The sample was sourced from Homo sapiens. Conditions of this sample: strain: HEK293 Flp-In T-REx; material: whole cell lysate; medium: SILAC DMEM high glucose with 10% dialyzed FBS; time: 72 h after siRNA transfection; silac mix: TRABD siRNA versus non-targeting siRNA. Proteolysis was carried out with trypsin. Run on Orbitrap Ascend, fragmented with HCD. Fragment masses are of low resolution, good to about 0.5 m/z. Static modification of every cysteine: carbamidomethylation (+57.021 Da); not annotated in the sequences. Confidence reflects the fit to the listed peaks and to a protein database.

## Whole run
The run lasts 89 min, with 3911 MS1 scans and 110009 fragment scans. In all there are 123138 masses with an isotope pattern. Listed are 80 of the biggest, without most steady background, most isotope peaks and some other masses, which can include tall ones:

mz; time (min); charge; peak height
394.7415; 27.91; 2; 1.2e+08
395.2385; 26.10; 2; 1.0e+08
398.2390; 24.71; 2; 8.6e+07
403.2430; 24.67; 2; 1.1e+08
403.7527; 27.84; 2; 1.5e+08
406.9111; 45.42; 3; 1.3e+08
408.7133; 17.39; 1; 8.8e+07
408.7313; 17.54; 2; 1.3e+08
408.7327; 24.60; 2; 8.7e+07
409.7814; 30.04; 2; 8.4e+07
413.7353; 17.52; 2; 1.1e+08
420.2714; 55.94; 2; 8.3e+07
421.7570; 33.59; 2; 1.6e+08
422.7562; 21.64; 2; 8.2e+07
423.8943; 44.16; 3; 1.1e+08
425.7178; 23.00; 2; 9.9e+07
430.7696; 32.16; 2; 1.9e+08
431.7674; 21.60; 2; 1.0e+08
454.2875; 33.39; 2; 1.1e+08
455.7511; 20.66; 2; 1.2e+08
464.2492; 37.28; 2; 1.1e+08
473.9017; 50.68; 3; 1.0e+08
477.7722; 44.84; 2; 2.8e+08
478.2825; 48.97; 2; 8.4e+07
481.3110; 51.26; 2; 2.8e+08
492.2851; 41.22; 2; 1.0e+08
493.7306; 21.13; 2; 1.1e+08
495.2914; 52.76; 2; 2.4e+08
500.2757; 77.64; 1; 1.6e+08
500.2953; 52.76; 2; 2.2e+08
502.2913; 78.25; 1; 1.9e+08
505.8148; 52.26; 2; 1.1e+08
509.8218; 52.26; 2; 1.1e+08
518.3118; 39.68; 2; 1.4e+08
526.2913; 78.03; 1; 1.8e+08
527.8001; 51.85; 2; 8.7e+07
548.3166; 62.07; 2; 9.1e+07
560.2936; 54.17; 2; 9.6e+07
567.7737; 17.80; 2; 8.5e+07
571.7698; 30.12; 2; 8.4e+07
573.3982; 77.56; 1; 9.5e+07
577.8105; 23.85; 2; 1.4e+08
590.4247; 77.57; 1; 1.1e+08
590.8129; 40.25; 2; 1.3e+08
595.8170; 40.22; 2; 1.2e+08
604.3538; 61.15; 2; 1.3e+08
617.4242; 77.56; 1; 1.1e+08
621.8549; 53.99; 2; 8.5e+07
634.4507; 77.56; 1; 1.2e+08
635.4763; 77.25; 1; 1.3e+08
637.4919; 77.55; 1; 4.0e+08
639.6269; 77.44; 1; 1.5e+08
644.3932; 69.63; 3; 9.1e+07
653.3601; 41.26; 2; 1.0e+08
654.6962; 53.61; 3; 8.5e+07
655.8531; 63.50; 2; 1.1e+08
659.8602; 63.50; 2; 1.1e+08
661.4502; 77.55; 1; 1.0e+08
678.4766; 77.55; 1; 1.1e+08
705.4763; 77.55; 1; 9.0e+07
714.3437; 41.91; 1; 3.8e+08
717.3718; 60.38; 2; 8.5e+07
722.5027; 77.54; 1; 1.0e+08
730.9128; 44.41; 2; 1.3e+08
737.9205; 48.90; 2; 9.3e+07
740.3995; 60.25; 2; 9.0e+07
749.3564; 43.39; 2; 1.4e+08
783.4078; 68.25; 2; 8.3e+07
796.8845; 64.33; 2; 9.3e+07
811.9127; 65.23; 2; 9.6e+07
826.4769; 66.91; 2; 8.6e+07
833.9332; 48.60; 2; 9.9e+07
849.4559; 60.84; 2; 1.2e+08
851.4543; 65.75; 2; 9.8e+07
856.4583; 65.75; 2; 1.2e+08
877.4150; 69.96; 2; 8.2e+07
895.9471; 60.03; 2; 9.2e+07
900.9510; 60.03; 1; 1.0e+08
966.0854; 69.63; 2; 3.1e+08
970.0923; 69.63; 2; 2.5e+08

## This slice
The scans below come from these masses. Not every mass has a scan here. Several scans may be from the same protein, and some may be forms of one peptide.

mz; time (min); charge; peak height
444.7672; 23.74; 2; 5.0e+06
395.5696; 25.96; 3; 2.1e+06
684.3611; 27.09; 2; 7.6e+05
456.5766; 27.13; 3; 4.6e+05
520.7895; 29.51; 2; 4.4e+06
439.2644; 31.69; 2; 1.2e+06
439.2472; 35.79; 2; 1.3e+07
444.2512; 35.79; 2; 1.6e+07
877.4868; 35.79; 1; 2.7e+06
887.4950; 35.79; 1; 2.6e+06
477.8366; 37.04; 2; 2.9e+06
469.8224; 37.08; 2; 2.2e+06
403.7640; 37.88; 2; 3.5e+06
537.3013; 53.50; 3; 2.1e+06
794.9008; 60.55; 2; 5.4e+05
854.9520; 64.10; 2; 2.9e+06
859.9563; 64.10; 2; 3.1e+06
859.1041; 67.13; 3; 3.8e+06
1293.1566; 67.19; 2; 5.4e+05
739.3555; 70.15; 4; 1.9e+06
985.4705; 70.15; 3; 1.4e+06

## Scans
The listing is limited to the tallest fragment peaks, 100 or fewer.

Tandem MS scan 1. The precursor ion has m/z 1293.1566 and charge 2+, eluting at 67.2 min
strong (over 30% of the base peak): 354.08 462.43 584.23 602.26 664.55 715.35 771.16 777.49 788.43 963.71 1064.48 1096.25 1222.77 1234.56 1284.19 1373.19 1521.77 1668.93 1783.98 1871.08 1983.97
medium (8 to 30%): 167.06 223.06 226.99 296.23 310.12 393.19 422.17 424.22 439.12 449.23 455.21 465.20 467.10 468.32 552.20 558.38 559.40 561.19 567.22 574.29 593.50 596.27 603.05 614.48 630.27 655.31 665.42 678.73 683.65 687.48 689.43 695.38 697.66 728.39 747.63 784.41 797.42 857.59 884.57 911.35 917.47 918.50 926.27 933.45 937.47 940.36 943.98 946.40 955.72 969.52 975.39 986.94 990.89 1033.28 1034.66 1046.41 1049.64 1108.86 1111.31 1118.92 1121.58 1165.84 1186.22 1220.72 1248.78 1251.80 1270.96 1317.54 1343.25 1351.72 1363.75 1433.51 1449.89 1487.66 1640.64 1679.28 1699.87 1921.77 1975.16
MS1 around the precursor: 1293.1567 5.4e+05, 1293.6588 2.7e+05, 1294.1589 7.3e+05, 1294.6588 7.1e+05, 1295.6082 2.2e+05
Annotated peaks:
y(4): 468.32
y(6): 664.55
y(7): 777.49
y(9): 963.71
y(10): 1034.66
y(12): 1222.77
y(13): 1351.72
y(15): 1521.77
y(16): 1668.93
y(17): 1783.98
y(18): 1871.08
y(19): 1983.97
b(5): 602.26
b(6): 715.35
b(8): 917.47
b(9): 1064.48
b(10): 1121.58
b(11): 1234.56
b(12): 1363.75
b(18): 1921.77
y(1)-18: 167.06
b(4)-18: 455.21
b(5)-18: 584.23
b(7)-18: 784.41
b(9)-18: 1046.41
a(5): 574.29
p-18^2: 1284.19
y(6) M+1: 665.42
Possible peptides:
1. TFSHELSDFGLESTAGEIPVVAIR[Label:13C(6)15N(4)] | 99%

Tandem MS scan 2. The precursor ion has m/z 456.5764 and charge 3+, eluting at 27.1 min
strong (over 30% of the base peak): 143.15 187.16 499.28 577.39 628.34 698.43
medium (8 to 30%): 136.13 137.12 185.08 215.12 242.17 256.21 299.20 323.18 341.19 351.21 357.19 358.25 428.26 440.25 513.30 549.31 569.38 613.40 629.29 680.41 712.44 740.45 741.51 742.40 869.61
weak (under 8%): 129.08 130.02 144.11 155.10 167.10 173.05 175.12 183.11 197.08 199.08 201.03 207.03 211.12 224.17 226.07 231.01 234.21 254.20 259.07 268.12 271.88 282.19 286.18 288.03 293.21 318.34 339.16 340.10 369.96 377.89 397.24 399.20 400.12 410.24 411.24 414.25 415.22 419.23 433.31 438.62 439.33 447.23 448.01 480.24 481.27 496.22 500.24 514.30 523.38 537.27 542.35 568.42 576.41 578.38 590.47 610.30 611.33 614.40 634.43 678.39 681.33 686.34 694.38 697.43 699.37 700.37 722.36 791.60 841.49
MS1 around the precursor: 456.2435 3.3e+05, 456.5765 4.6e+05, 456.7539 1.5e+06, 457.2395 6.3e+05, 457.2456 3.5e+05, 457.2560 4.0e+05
Annotated peaks:
y(1): 185.08
y(2): 286.18
y(3): 357.19
y(4): 428.26
y(5): 499.28
y(6): 628.34
b(3): 351.21
b(5): 577.39
b(6): 740.45
y(2)-18: 268.12
y(3)-18: 339.16
y(4)-18: 410.24
y(5)-18: 481.27
a(3): 323.18
a(5): 549.31
imm Y: 136.13
y(5) M+1: 500.24
b(5) M+1: 578.38
y(6) M+1: 629.29
Possible peptides:
1. R[Label:13C(6)15N(4)]LAPEYEAAATR[Label:13C(6)15N(4)] | 99%

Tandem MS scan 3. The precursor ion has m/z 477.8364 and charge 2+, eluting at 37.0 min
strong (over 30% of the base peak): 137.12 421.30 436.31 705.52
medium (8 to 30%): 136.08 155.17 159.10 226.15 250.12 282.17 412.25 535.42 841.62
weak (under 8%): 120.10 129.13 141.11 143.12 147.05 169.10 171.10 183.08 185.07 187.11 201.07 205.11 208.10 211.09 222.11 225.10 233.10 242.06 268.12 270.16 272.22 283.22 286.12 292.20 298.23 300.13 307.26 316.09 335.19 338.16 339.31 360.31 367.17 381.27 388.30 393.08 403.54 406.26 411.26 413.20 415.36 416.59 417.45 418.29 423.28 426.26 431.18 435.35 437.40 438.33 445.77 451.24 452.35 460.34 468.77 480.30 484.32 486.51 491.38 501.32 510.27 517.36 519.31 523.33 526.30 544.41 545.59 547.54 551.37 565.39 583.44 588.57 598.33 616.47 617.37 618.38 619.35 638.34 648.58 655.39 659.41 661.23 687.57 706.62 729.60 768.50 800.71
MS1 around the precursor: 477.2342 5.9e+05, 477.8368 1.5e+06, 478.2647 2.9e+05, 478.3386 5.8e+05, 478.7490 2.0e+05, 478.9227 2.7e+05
Annotated peaks:
y(1): 155.17
y(2): 226.15
y(3): 339.31
y(4): 436.31
y(5): 535.42
y(6): 648.58
y(7): 705.52
y(8): 841.62
y(8)^2: 421.30
b(2): 250.12
b(3): 307.26
b(6): 616.47
b(7): 729.60
y(1)-18: 137.12
a(5): 491.38
y(4) M+1: 437.40
y(7) M+1: 706.62
Possible peptides:
1. LK[Label:13C(6)15N(2)]GIVPLAK[Label:13C(6)15N(2)] | 99%

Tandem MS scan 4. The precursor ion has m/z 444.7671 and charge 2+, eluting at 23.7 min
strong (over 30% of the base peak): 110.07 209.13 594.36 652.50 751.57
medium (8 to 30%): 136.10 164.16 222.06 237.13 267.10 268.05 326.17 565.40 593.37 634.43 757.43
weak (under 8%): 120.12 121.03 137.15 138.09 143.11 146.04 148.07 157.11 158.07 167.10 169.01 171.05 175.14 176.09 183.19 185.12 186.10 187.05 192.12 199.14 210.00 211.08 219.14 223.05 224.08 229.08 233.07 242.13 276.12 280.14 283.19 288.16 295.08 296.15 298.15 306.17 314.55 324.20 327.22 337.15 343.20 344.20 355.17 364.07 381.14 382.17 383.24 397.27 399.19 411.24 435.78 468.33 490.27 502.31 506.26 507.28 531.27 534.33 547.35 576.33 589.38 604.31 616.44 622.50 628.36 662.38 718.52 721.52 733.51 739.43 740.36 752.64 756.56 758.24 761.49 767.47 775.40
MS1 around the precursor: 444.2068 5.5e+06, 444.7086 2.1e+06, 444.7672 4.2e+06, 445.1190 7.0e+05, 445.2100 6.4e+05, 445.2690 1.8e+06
Annotated peaks:
y(1): 185.12
y(3): 355.17
y(4): 468.33
y(5): 565.40
y(6): 652.50
y(7): 751.57
b(2): 237.13
b(3): 324.20
y(1)-18: 167.10
y(5)-18: 547.35
y(6)-18: 634.43
y(7)-18: 733.51
b(3)-18: 306.17
a(2): 209.13
p-18^2: 435.78
y(7) M+1: 752.64
Possible peptides:
1. HVSPLIGR[Label:13C(6)15N(4)] | 99%

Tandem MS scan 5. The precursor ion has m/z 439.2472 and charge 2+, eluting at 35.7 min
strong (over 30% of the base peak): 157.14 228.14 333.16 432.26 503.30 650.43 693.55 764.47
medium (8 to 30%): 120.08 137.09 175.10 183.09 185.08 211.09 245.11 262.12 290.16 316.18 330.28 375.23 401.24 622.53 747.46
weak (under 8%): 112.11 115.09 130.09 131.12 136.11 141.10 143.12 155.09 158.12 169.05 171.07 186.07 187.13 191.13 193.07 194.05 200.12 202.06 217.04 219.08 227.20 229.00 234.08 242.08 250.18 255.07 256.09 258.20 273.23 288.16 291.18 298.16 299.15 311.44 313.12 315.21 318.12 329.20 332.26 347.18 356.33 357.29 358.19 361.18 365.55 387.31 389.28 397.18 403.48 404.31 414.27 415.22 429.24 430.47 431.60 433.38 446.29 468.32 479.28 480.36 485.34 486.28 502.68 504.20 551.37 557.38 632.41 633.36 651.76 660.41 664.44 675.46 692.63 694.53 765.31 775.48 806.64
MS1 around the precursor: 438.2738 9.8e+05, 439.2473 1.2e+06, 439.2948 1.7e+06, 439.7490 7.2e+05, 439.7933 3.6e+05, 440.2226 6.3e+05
Annotated peaks:
y(1): 175.10
y(2): 262.12
y(3): 333.16
y(4): 432.26
y(5): 503.30
y(6): 650.43
y(7): 764.47
b(2): 228.14
b(3): 375.23
y(1)-18: 157.14
y(2)-17: 245.11
y(3)-18: 315.21
y(3)-17: 316.18
y(4)-18: 414.27
y(4)-17: 415.22
y(5)-18: 485.34
y(6)-18: 632.41
y(7)-17: 747.46
b(2)-17: 211.09
b(3)-17: 358.19
b(4)-17: 429.24
a(2): 200.12
a(3): 347.18
imm F: 120.08
y(4) M+1: 433.38
y(5) M+1: 504.20
y(7) M+1: 765.31
Possible peptides:
1. LNFAVASR | 99%

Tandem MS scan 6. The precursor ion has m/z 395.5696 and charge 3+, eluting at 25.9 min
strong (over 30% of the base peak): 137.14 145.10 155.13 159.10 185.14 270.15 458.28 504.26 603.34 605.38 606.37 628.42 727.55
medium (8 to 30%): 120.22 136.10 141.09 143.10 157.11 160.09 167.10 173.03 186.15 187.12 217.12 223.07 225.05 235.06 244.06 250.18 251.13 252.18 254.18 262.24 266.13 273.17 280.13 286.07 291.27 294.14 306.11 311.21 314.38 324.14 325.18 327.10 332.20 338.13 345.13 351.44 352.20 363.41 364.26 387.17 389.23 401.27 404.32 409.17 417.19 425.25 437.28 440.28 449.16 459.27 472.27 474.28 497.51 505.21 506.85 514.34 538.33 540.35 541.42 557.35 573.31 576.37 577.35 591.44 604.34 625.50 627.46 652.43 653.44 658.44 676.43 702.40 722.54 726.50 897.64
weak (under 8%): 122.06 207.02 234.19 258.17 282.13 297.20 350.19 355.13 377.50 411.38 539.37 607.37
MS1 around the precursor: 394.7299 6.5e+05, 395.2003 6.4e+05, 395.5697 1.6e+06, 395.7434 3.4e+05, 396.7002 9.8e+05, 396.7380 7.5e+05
Annotated peaks:
y(1): 155.13
y(2): 291.27
y(3): 404.32
y(5): 628.42
y(6): 727.55
y(8): 897.64
b(2): 173.03
b(4): 345.13
b(5): 458.28
b(6): 557.35
y(1)-18: 137.14
b(4)-18: 327.10
a(2): 145.10
b(3)-18 or b(6)-18^2: 270.15
y(9)^2 or b(10)-18^2: 506.85
b(5) M+1: 459.27
Possible peptides:
1. TADGIVSHLK[Label:13C(6)15N(2)]K[Label:13C(6)15N(2)] | 99%

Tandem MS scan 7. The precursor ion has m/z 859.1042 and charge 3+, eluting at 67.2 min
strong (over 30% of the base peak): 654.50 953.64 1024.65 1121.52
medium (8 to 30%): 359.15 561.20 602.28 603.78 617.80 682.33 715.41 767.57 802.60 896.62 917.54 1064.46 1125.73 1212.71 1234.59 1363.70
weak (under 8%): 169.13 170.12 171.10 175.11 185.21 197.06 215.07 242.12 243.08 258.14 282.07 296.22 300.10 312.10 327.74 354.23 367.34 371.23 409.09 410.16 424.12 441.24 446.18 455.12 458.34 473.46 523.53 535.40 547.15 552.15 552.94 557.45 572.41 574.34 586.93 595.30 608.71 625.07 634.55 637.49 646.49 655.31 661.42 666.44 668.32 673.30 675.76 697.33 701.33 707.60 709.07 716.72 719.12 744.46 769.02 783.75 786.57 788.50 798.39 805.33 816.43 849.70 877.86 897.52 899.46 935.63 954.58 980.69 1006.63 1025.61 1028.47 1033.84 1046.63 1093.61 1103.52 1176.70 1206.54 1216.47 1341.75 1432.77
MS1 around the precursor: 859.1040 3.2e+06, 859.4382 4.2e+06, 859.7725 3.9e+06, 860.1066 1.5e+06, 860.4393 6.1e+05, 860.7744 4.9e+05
Against scan 1, the neutral mass is about 10.01 Da lighter. The peaks in common include scan 1's b(5), b(6), b(8), b(9), b(10), b(11) and b(12). Shifted by that mass: that scan's y(4) to 458.34, y(6) to 654.50, y(7) to 767.57, y(9) to 953.64, y(10) to 1024.65.
Annotated peaks:
y(1): 175.11
y(3): 359.15
y(4): 458.34
y(5): 557.45
y(6): 654.50
y(7): 767.57
y(8): 896.62
y(9): 953.64
y(10): 1024.65
y(11): 1125.73
y(12): 1212.71
y(13): 1341.75
b(5): 602.28
b(6): 715.41
b(8): 917.54
b(9): 1064.46
b(10): 1121.52
b(10)^2: 561.20
b(11): 1234.59
b(11)^2: 617.80
b(12): 1363.70
b(12)^2: 682.33
y(6)-17: 637.49
y(9)-18: 935.63
y(10)-18: 1006.63
b(8)-18: 899.46
b(10)-18: 1103.52
y(6) M+1: 655.31
y(8) M+1: 897.52
y(9) M+1: 954.58
y(10) M+1: 1025.61
Possible peptides:
1. TFSHELSDFGLESTAGEIPVVAIR | 99%

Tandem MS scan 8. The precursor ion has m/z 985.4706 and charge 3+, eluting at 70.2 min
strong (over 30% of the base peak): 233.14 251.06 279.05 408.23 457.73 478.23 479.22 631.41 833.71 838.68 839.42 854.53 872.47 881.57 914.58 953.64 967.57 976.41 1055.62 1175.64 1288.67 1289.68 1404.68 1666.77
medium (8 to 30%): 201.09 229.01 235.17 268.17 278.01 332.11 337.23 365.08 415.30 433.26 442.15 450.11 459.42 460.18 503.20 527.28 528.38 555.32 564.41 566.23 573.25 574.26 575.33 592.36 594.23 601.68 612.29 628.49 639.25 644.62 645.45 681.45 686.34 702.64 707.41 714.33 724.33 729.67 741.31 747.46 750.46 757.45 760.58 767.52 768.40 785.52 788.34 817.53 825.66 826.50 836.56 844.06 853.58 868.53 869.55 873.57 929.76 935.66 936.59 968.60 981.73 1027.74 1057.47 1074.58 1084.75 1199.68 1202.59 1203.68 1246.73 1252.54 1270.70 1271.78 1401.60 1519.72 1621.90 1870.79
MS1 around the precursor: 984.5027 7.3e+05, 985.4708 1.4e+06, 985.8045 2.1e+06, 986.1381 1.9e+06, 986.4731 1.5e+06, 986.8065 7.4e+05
Annotated peaks:
y(2): 268.17
y(3): 415.30
y(5): 631.41
y(6): 768.40
y(7): 839.42
y(9): 1055.62
y(9)^2: 528.38
y(10): 1202.59
y(11): 1289.68
y(12): 1404.68
y(13): 1519.72
y(13)^2: 760.58
y(14): 1666.77
y(16): 1870.79
y(19)^3: 724.33
y(22)^2: 1246.73
b(6): 714.33
b(7): 785.52
b(8): 872.47
b(12): 1288.67
y(4)-17: 527.28
y(6)-18: 750.46
b(8)-18: 854.53
b(9)-18: 967.57
a(2): 233.14
a(7): 757.45
b(15)^2 or y(14)^2: 833.71
b(12)-18 or b(23)^2: 1270.70
b(8) M+1: 873.57
y(10) M+1: 1203.68
Possible peptides:
1. FISDK[Label:13C(6)15N(2)]DASIVGFFDDSFSEAHSEFLK[Label:13C(6)15N(2)] | 99%

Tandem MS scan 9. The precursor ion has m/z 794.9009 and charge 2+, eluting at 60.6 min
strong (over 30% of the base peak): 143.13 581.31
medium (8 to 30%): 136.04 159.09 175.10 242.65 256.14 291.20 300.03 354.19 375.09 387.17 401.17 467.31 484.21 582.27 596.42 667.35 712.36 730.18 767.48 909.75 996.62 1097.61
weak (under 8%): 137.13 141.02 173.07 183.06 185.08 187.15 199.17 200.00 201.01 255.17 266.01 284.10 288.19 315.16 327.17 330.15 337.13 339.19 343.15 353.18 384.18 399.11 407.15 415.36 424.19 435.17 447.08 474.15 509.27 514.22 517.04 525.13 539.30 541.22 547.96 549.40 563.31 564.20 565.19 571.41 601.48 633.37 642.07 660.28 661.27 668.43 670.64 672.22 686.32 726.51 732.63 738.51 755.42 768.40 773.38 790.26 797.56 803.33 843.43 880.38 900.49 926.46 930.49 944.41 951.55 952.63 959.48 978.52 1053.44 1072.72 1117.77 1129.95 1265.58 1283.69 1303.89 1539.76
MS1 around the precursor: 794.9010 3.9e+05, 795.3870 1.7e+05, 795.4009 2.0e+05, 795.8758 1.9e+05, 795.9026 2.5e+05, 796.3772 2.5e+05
Annotated peaks:
y(3): 354.19
y(4): 467.31
y(5): 596.42
y(6): 667.35
y(9): 996.62
y(10): 1097.61
y(10)^2: 549.40
y(12): 1283.69
b(2): 175.10
y(9)-18: 978.52
b(3)-18: 288.19
b(4)-18: 375.09
b(5)-18: 474.15
y(6) M+1: 668.43
Possible peptides:
1. SSMSVTSLEAELQAK[Label:13C(6)15N(2)] | 99%

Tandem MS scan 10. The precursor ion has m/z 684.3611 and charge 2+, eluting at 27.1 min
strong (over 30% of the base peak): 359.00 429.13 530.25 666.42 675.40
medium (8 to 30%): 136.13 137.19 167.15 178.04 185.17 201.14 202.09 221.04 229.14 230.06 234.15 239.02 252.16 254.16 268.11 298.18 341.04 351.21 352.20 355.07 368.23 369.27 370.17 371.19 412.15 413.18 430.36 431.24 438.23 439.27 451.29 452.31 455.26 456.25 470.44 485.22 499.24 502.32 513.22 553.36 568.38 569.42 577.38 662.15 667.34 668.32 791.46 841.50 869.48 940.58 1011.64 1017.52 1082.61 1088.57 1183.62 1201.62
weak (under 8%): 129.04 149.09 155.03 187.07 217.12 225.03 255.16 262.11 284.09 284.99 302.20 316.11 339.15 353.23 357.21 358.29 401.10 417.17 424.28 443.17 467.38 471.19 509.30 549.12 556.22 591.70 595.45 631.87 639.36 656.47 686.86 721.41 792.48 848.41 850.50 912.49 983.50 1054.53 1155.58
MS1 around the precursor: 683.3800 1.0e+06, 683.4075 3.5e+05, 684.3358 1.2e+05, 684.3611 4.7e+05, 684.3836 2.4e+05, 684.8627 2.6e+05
The same neutral mass as scan 2, at another charge and at about the same time. The peaks in common include scan 2's b(3), b(5), y(1), y(3) and y(5).
Annotated peaks:
y(1): 185.17
y(3): 357.21
y(5): 499.24
y(7): 791.46
y(9): 1017.52
y(9)^2: 509.30
y(10): 1088.57
y(11): 1201.62
b(3): 351.21
b(5): 577.38
b(7): 869.48
b(8): 940.58
b(9): 1011.64
b(10): 1082.61
b(11): 1183.62
y(1)-18: 167.15
y(3)-18: 339.15
b(4)-17: 431.24
a(2): 252.16
a(7): 841.50
a(8): 912.49
p-18^2: 675.40
imm Y: 136.13
y(7) M+1: 792.48
Possible peptides:
1. R[Label:13C(6)15N(4)]LAPEYEAAATR[Label:13C(6)15N(4)] | 99%

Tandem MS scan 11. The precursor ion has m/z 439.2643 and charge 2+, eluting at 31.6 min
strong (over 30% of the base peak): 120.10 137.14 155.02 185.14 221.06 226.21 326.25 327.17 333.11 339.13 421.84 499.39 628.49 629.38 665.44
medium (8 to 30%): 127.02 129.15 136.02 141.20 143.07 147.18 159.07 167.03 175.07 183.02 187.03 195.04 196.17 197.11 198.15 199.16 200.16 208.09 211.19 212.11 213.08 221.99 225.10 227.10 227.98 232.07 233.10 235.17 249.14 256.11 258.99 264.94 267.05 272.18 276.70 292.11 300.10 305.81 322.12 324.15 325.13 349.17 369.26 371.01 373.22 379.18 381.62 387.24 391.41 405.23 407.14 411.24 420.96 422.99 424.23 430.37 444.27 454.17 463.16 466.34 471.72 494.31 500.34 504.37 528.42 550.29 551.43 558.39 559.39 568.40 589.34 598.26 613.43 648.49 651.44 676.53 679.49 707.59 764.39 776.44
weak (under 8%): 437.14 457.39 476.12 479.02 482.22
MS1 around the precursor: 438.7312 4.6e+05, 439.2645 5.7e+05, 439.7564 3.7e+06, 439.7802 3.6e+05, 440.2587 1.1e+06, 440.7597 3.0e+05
Annotated peaks:
y(1): 155.02
y(2): 226.21
y(3): 339.13
y(5): 551.43
y(6): 665.44
y(6)^2: 333.11
b(2): 213.08
b(3): 327.17
y(1)-18: 137.14
b(2)-18: 195.04
a(2): 185.14
p-18^2: 430.37
Possible peptides:
1. DPNIVIAK[Label:13C(6)15N(2)] | 98%

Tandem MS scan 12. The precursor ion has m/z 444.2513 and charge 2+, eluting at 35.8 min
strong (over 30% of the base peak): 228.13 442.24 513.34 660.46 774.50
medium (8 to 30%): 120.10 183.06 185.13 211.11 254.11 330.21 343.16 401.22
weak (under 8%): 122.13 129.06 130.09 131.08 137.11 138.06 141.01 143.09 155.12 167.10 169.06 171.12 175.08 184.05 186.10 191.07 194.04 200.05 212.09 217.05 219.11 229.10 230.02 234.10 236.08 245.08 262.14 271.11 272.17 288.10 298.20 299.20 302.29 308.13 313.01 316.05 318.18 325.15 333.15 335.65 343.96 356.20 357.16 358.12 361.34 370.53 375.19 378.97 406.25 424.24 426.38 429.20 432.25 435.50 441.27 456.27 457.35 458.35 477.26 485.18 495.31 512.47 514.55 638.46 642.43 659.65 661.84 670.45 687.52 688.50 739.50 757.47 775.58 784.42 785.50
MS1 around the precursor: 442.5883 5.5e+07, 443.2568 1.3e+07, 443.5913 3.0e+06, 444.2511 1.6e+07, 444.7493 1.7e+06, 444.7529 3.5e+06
Against scan 5, the neutral mass is about 10.01 Da heavier. Shared peaks include scan 5's b(2) and b(3). Moved by the same mass: that scan's y(1) to 185.13, y(2) to 272.17, y(3) to 343.16, y(4) to 442.24, y(5) to 513.34.
Annotated peaks:
y(1): 185.13
y(2): 272.17
y(3): 343.16
y(4): 442.24
y(5): 513.34
y(6): 660.46
y(7): 774.50
b(2): 228.13
b(3): 375.19
y(1)-18: 167.10
y(2)-18: 254.11
y(3)-18: 325.15
y(4)-18: 424.24
y(5)-18: 495.31
y(6)-18: 642.43
y(7)-17: 757.47
b(2)-17: 211.11
b(3)-17: 358.12
b(4)-17: 429.20
a(2): 200.05
imm F: 120.10
y(7) M+1: 775.58
Possible peptides:
1. LNFAVASR[Label:13C(6)15N(4)] | 99%

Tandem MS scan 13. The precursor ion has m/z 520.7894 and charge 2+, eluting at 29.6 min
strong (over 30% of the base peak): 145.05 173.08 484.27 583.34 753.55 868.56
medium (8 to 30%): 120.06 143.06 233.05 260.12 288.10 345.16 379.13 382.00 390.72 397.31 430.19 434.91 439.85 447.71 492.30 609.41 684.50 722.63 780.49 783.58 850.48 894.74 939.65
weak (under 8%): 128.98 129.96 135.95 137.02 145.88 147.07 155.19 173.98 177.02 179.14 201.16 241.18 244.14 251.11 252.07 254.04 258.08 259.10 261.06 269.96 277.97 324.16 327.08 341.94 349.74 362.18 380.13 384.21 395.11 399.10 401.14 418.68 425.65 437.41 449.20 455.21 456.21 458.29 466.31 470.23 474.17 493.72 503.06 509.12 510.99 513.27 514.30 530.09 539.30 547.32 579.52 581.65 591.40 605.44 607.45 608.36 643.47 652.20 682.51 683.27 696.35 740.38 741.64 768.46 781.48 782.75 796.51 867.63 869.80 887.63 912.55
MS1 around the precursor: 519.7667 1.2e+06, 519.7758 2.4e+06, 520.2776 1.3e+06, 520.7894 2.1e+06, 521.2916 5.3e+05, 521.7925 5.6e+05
Relative to scan 6, the neutral mass is about 144.12 Da lighter. Shared peaks include scan 6's b(2), b(4) and b(5). Shifted by that mass: scan 6's y(2) to 147.07 (y(1) here), y(5) to 484.27 (y(4) here), y(6) to 583.34 (y(5) here), y(8) to 753.55 (y(7) here).
Annotated peaks:
y(1): 147.07
y(3): 397.31
y(4): 484.27
y(5): 583.34
y(7): 753.55
y(8): 868.56
y(8)^2: 434.91
y(9): 939.65
b(2): 173.08
b(3): 288.10
b(4): 345.16
b(5): 458.29
y(4)-18: 466.31
y(8)-18: 850.48
b(2)-18: 155.19
b(4)-18: 327.08
b(6)-18: 539.30
a(2): 145.05
a(3): 260.12
Possible peptides:
1. TADGIVSHLK | 99%

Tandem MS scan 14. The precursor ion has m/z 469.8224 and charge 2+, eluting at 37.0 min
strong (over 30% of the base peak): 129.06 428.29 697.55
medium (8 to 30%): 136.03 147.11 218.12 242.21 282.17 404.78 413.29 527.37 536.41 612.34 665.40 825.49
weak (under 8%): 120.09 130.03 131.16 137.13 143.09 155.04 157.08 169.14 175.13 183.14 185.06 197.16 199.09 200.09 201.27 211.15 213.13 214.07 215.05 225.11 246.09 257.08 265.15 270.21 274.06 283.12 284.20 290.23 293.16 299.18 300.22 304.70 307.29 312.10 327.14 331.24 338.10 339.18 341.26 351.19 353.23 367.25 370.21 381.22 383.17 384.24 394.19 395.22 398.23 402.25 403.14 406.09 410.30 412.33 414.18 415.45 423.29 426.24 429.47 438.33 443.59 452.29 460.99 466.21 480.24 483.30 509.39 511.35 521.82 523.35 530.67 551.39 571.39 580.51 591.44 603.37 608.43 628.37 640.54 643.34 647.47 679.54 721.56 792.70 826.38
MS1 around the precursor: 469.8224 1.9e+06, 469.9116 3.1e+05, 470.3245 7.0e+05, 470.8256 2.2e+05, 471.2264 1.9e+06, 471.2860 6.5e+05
Annotated peaks:
y(1): 147.11
y(2): 218.12
y(3): 331.24
y(4): 428.29
y(5): 527.37
y(7): 697.55
y(8): 825.49
y(8)^2: 413.29
b(2): 242.21
b(3): 299.18
b(5): 511.35
b(6): 608.43
b(7): 721.56
y(1)-18: 129.06
y(4)-18: 410.30
y(5)-18: 509.39
b(2)-17: 225.11
b(3)-17: 282.17
y(4) M+1: 429.47
y(8) M+1: 826.38
Possible peptides:
1. LKGIVPLAK | 99%

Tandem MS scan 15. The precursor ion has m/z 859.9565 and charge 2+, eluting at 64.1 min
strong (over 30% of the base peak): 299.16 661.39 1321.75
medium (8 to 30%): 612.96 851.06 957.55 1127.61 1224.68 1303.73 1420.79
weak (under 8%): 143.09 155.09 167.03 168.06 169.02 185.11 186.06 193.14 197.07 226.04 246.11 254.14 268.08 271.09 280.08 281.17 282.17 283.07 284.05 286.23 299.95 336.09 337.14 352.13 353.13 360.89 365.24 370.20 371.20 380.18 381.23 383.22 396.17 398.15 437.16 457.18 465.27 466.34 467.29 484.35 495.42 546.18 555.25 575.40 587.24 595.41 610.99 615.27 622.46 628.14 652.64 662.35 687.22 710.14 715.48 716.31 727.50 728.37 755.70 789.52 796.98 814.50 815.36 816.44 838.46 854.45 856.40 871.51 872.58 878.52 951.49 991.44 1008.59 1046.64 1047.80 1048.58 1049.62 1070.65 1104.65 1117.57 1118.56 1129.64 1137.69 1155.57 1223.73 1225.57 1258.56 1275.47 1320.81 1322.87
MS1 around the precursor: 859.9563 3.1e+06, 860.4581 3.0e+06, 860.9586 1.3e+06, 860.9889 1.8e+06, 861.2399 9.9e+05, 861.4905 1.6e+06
Annotated peaks:
y(1): 185.11
y(3): 484.35
y(5): 727.50
y(7): 957.55
y(8): 1070.65
y(9): 1127.61
y(10): 1224.68
y(10)^2: 612.96
y(11): 1321.75
y(11)^2: 661.39
y(12): 1420.79
b(2): 186.06
b(3): 299.16
b(4): 398.15
b(5): 495.42
y(3)-18: 466.34
y(4)-18: 595.41
y(6)-18: 838.46
y(11)-18: 1303.73
b(3)-18: 281.17
b(3)-17: 282.17
b(4)-18: 380.18
a(3): 271.09
a(4): 370.20
a(13): 1320.81
p-18^2: 851.06
y(5) M+1: 728.37
y(10) M+1: 1225.57
y(11) M+1: 1322.87
Possible peptides:
1. QGIVPPGLTENELWR[Label:13C(6)15N(4)] | 99%

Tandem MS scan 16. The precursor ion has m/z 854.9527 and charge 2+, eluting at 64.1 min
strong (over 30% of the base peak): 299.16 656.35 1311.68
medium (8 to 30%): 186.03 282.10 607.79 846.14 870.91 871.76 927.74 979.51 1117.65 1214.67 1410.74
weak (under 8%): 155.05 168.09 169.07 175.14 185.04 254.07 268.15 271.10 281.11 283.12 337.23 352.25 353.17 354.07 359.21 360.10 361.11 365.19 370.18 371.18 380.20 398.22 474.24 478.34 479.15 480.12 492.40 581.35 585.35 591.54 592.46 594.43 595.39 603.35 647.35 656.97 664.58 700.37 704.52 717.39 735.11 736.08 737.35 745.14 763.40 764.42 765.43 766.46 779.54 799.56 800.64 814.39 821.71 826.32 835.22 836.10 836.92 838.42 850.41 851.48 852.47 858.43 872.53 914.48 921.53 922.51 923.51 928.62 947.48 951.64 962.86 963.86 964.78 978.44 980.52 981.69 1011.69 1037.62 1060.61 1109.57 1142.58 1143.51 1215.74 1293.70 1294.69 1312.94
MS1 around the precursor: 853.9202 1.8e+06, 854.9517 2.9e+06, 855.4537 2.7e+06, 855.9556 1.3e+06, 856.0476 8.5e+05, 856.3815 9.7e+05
Against scan 15, the neutral mass is about 10.01 Da lighter. The peaks in common include scan 15's b(2), b(3) and b(4). Moved by the same mass: that scan's y(1) to 175.14, y(3) to 474.24, y(5) to 717.39, y(7) to 947.48, y(8) to 1060.61.
Annotated peaks:
y(1): 175.14
y(2): 361.11
y(3): 474.24
y(4): 603.35
y(5): 717.39
y(7): 947.48
y(8): 1060.61
y(9): 1117.65
y(10): 1214.67
y(10)^2: 607.79
y(11): 1311.68
y(11)^2: 656.35
y(12): 1410.74
b(2): 186.03
b(3): 299.16
b(4): 398.22
y(4)-18: 585.35
y(5)-17: 700.37
y(11)-18: 1293.70
b(2)-18: 168.09
b(3)-18: 281.11
b(3)-17: 282.10
b(4)-18: 380.20
b(5)-17: 478.34
a(3): 271.10
a(4): 370.18
p-18^2: 846.14
y(10) M+1: 1215.74
Possible peptides:
1. QGIVPPGLTENELWR | 99%

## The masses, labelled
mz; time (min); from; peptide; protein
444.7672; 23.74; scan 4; HVSPLIGR[Label:13C(6)15N(4)]; SFXN1
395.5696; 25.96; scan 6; TADGIVSHLK[Label:13C(6)15N(2)]K[Label:13C(6)15N(2)]; PDIA3
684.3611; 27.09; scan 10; R[Label:13C(6)15N(4)]LAPEYEAAATR[Label:13C(6)15N(4)]; PDIA3
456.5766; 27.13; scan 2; R[Label:13C(6)15N(4)]LAPEYEAAATR[Label:13C(6)15N(4)]; PDIA3
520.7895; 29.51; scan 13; TADGIVSHLK; PDIA3
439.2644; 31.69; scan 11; DPNIVIAK[Label:13C(6)15N(2)]; PDIA3
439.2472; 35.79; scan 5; LNFAVASR; PDIA3
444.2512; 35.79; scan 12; LNFAVASR[Label:13C(6)15N(4)]; PDIA3
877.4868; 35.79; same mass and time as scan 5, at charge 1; LNFAVASR; PDIA3
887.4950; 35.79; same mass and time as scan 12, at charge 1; LNFAVASR[Label:13C(6)15N(4)]; PDIA3
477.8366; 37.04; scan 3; LK[Label:13C(6)15N(2)]GIVPLAK[Label:13C(6)15N(2)]; PDIA3
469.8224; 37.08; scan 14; LKGIVPLAK; PDIA3
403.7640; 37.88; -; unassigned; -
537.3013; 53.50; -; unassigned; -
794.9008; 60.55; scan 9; SSMSVTSLEAELQAK[Label:13C(6)15N(2)]; SFXN1
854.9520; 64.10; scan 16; QGIVPPGLTENELWR; SFXN1
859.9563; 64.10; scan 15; QGIVPPGLTENELWR[Label:13C(6)15N(4)]; SFXN1
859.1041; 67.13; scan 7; TFSHELSDFGLESTAGEIPVVAIR; PDIA3
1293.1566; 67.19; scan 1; TFSHELSDFGLESTAGEIPVVAIR[Label:13C(6)15N(4)]; PDIA3
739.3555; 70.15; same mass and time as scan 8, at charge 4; FISDK[Label:13C(6)15N(2)]DASIVGFFDDSFSEAHSEFLK[Label:13C(6)15N(2)]; PDIA3
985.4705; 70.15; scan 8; FISDK[Label:13C(6)15N(2)]DASIVGFFDDSFSEAHSEFLK[Label:13C(6)15N(2)]; PDIA3

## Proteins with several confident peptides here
- Scans 1, 2, 3, 5, 6, 7, 8, 10, 11, 12, 13 and 14: 8 peptides of Protein disulfide-isomerase A3 (PDIA3, P30101). These scans cover residues 62-82, 120-130, 148-173, 297-304, 306-329 and 426-433 of its 505 residues.
- Scans 4, 9, 15 and 16: 3 peptides of Sideroflexin-1 (SFXN1, Q9H9B4). These scans cover residues 56-70, 171-178 and 291-305 of its 322 residues.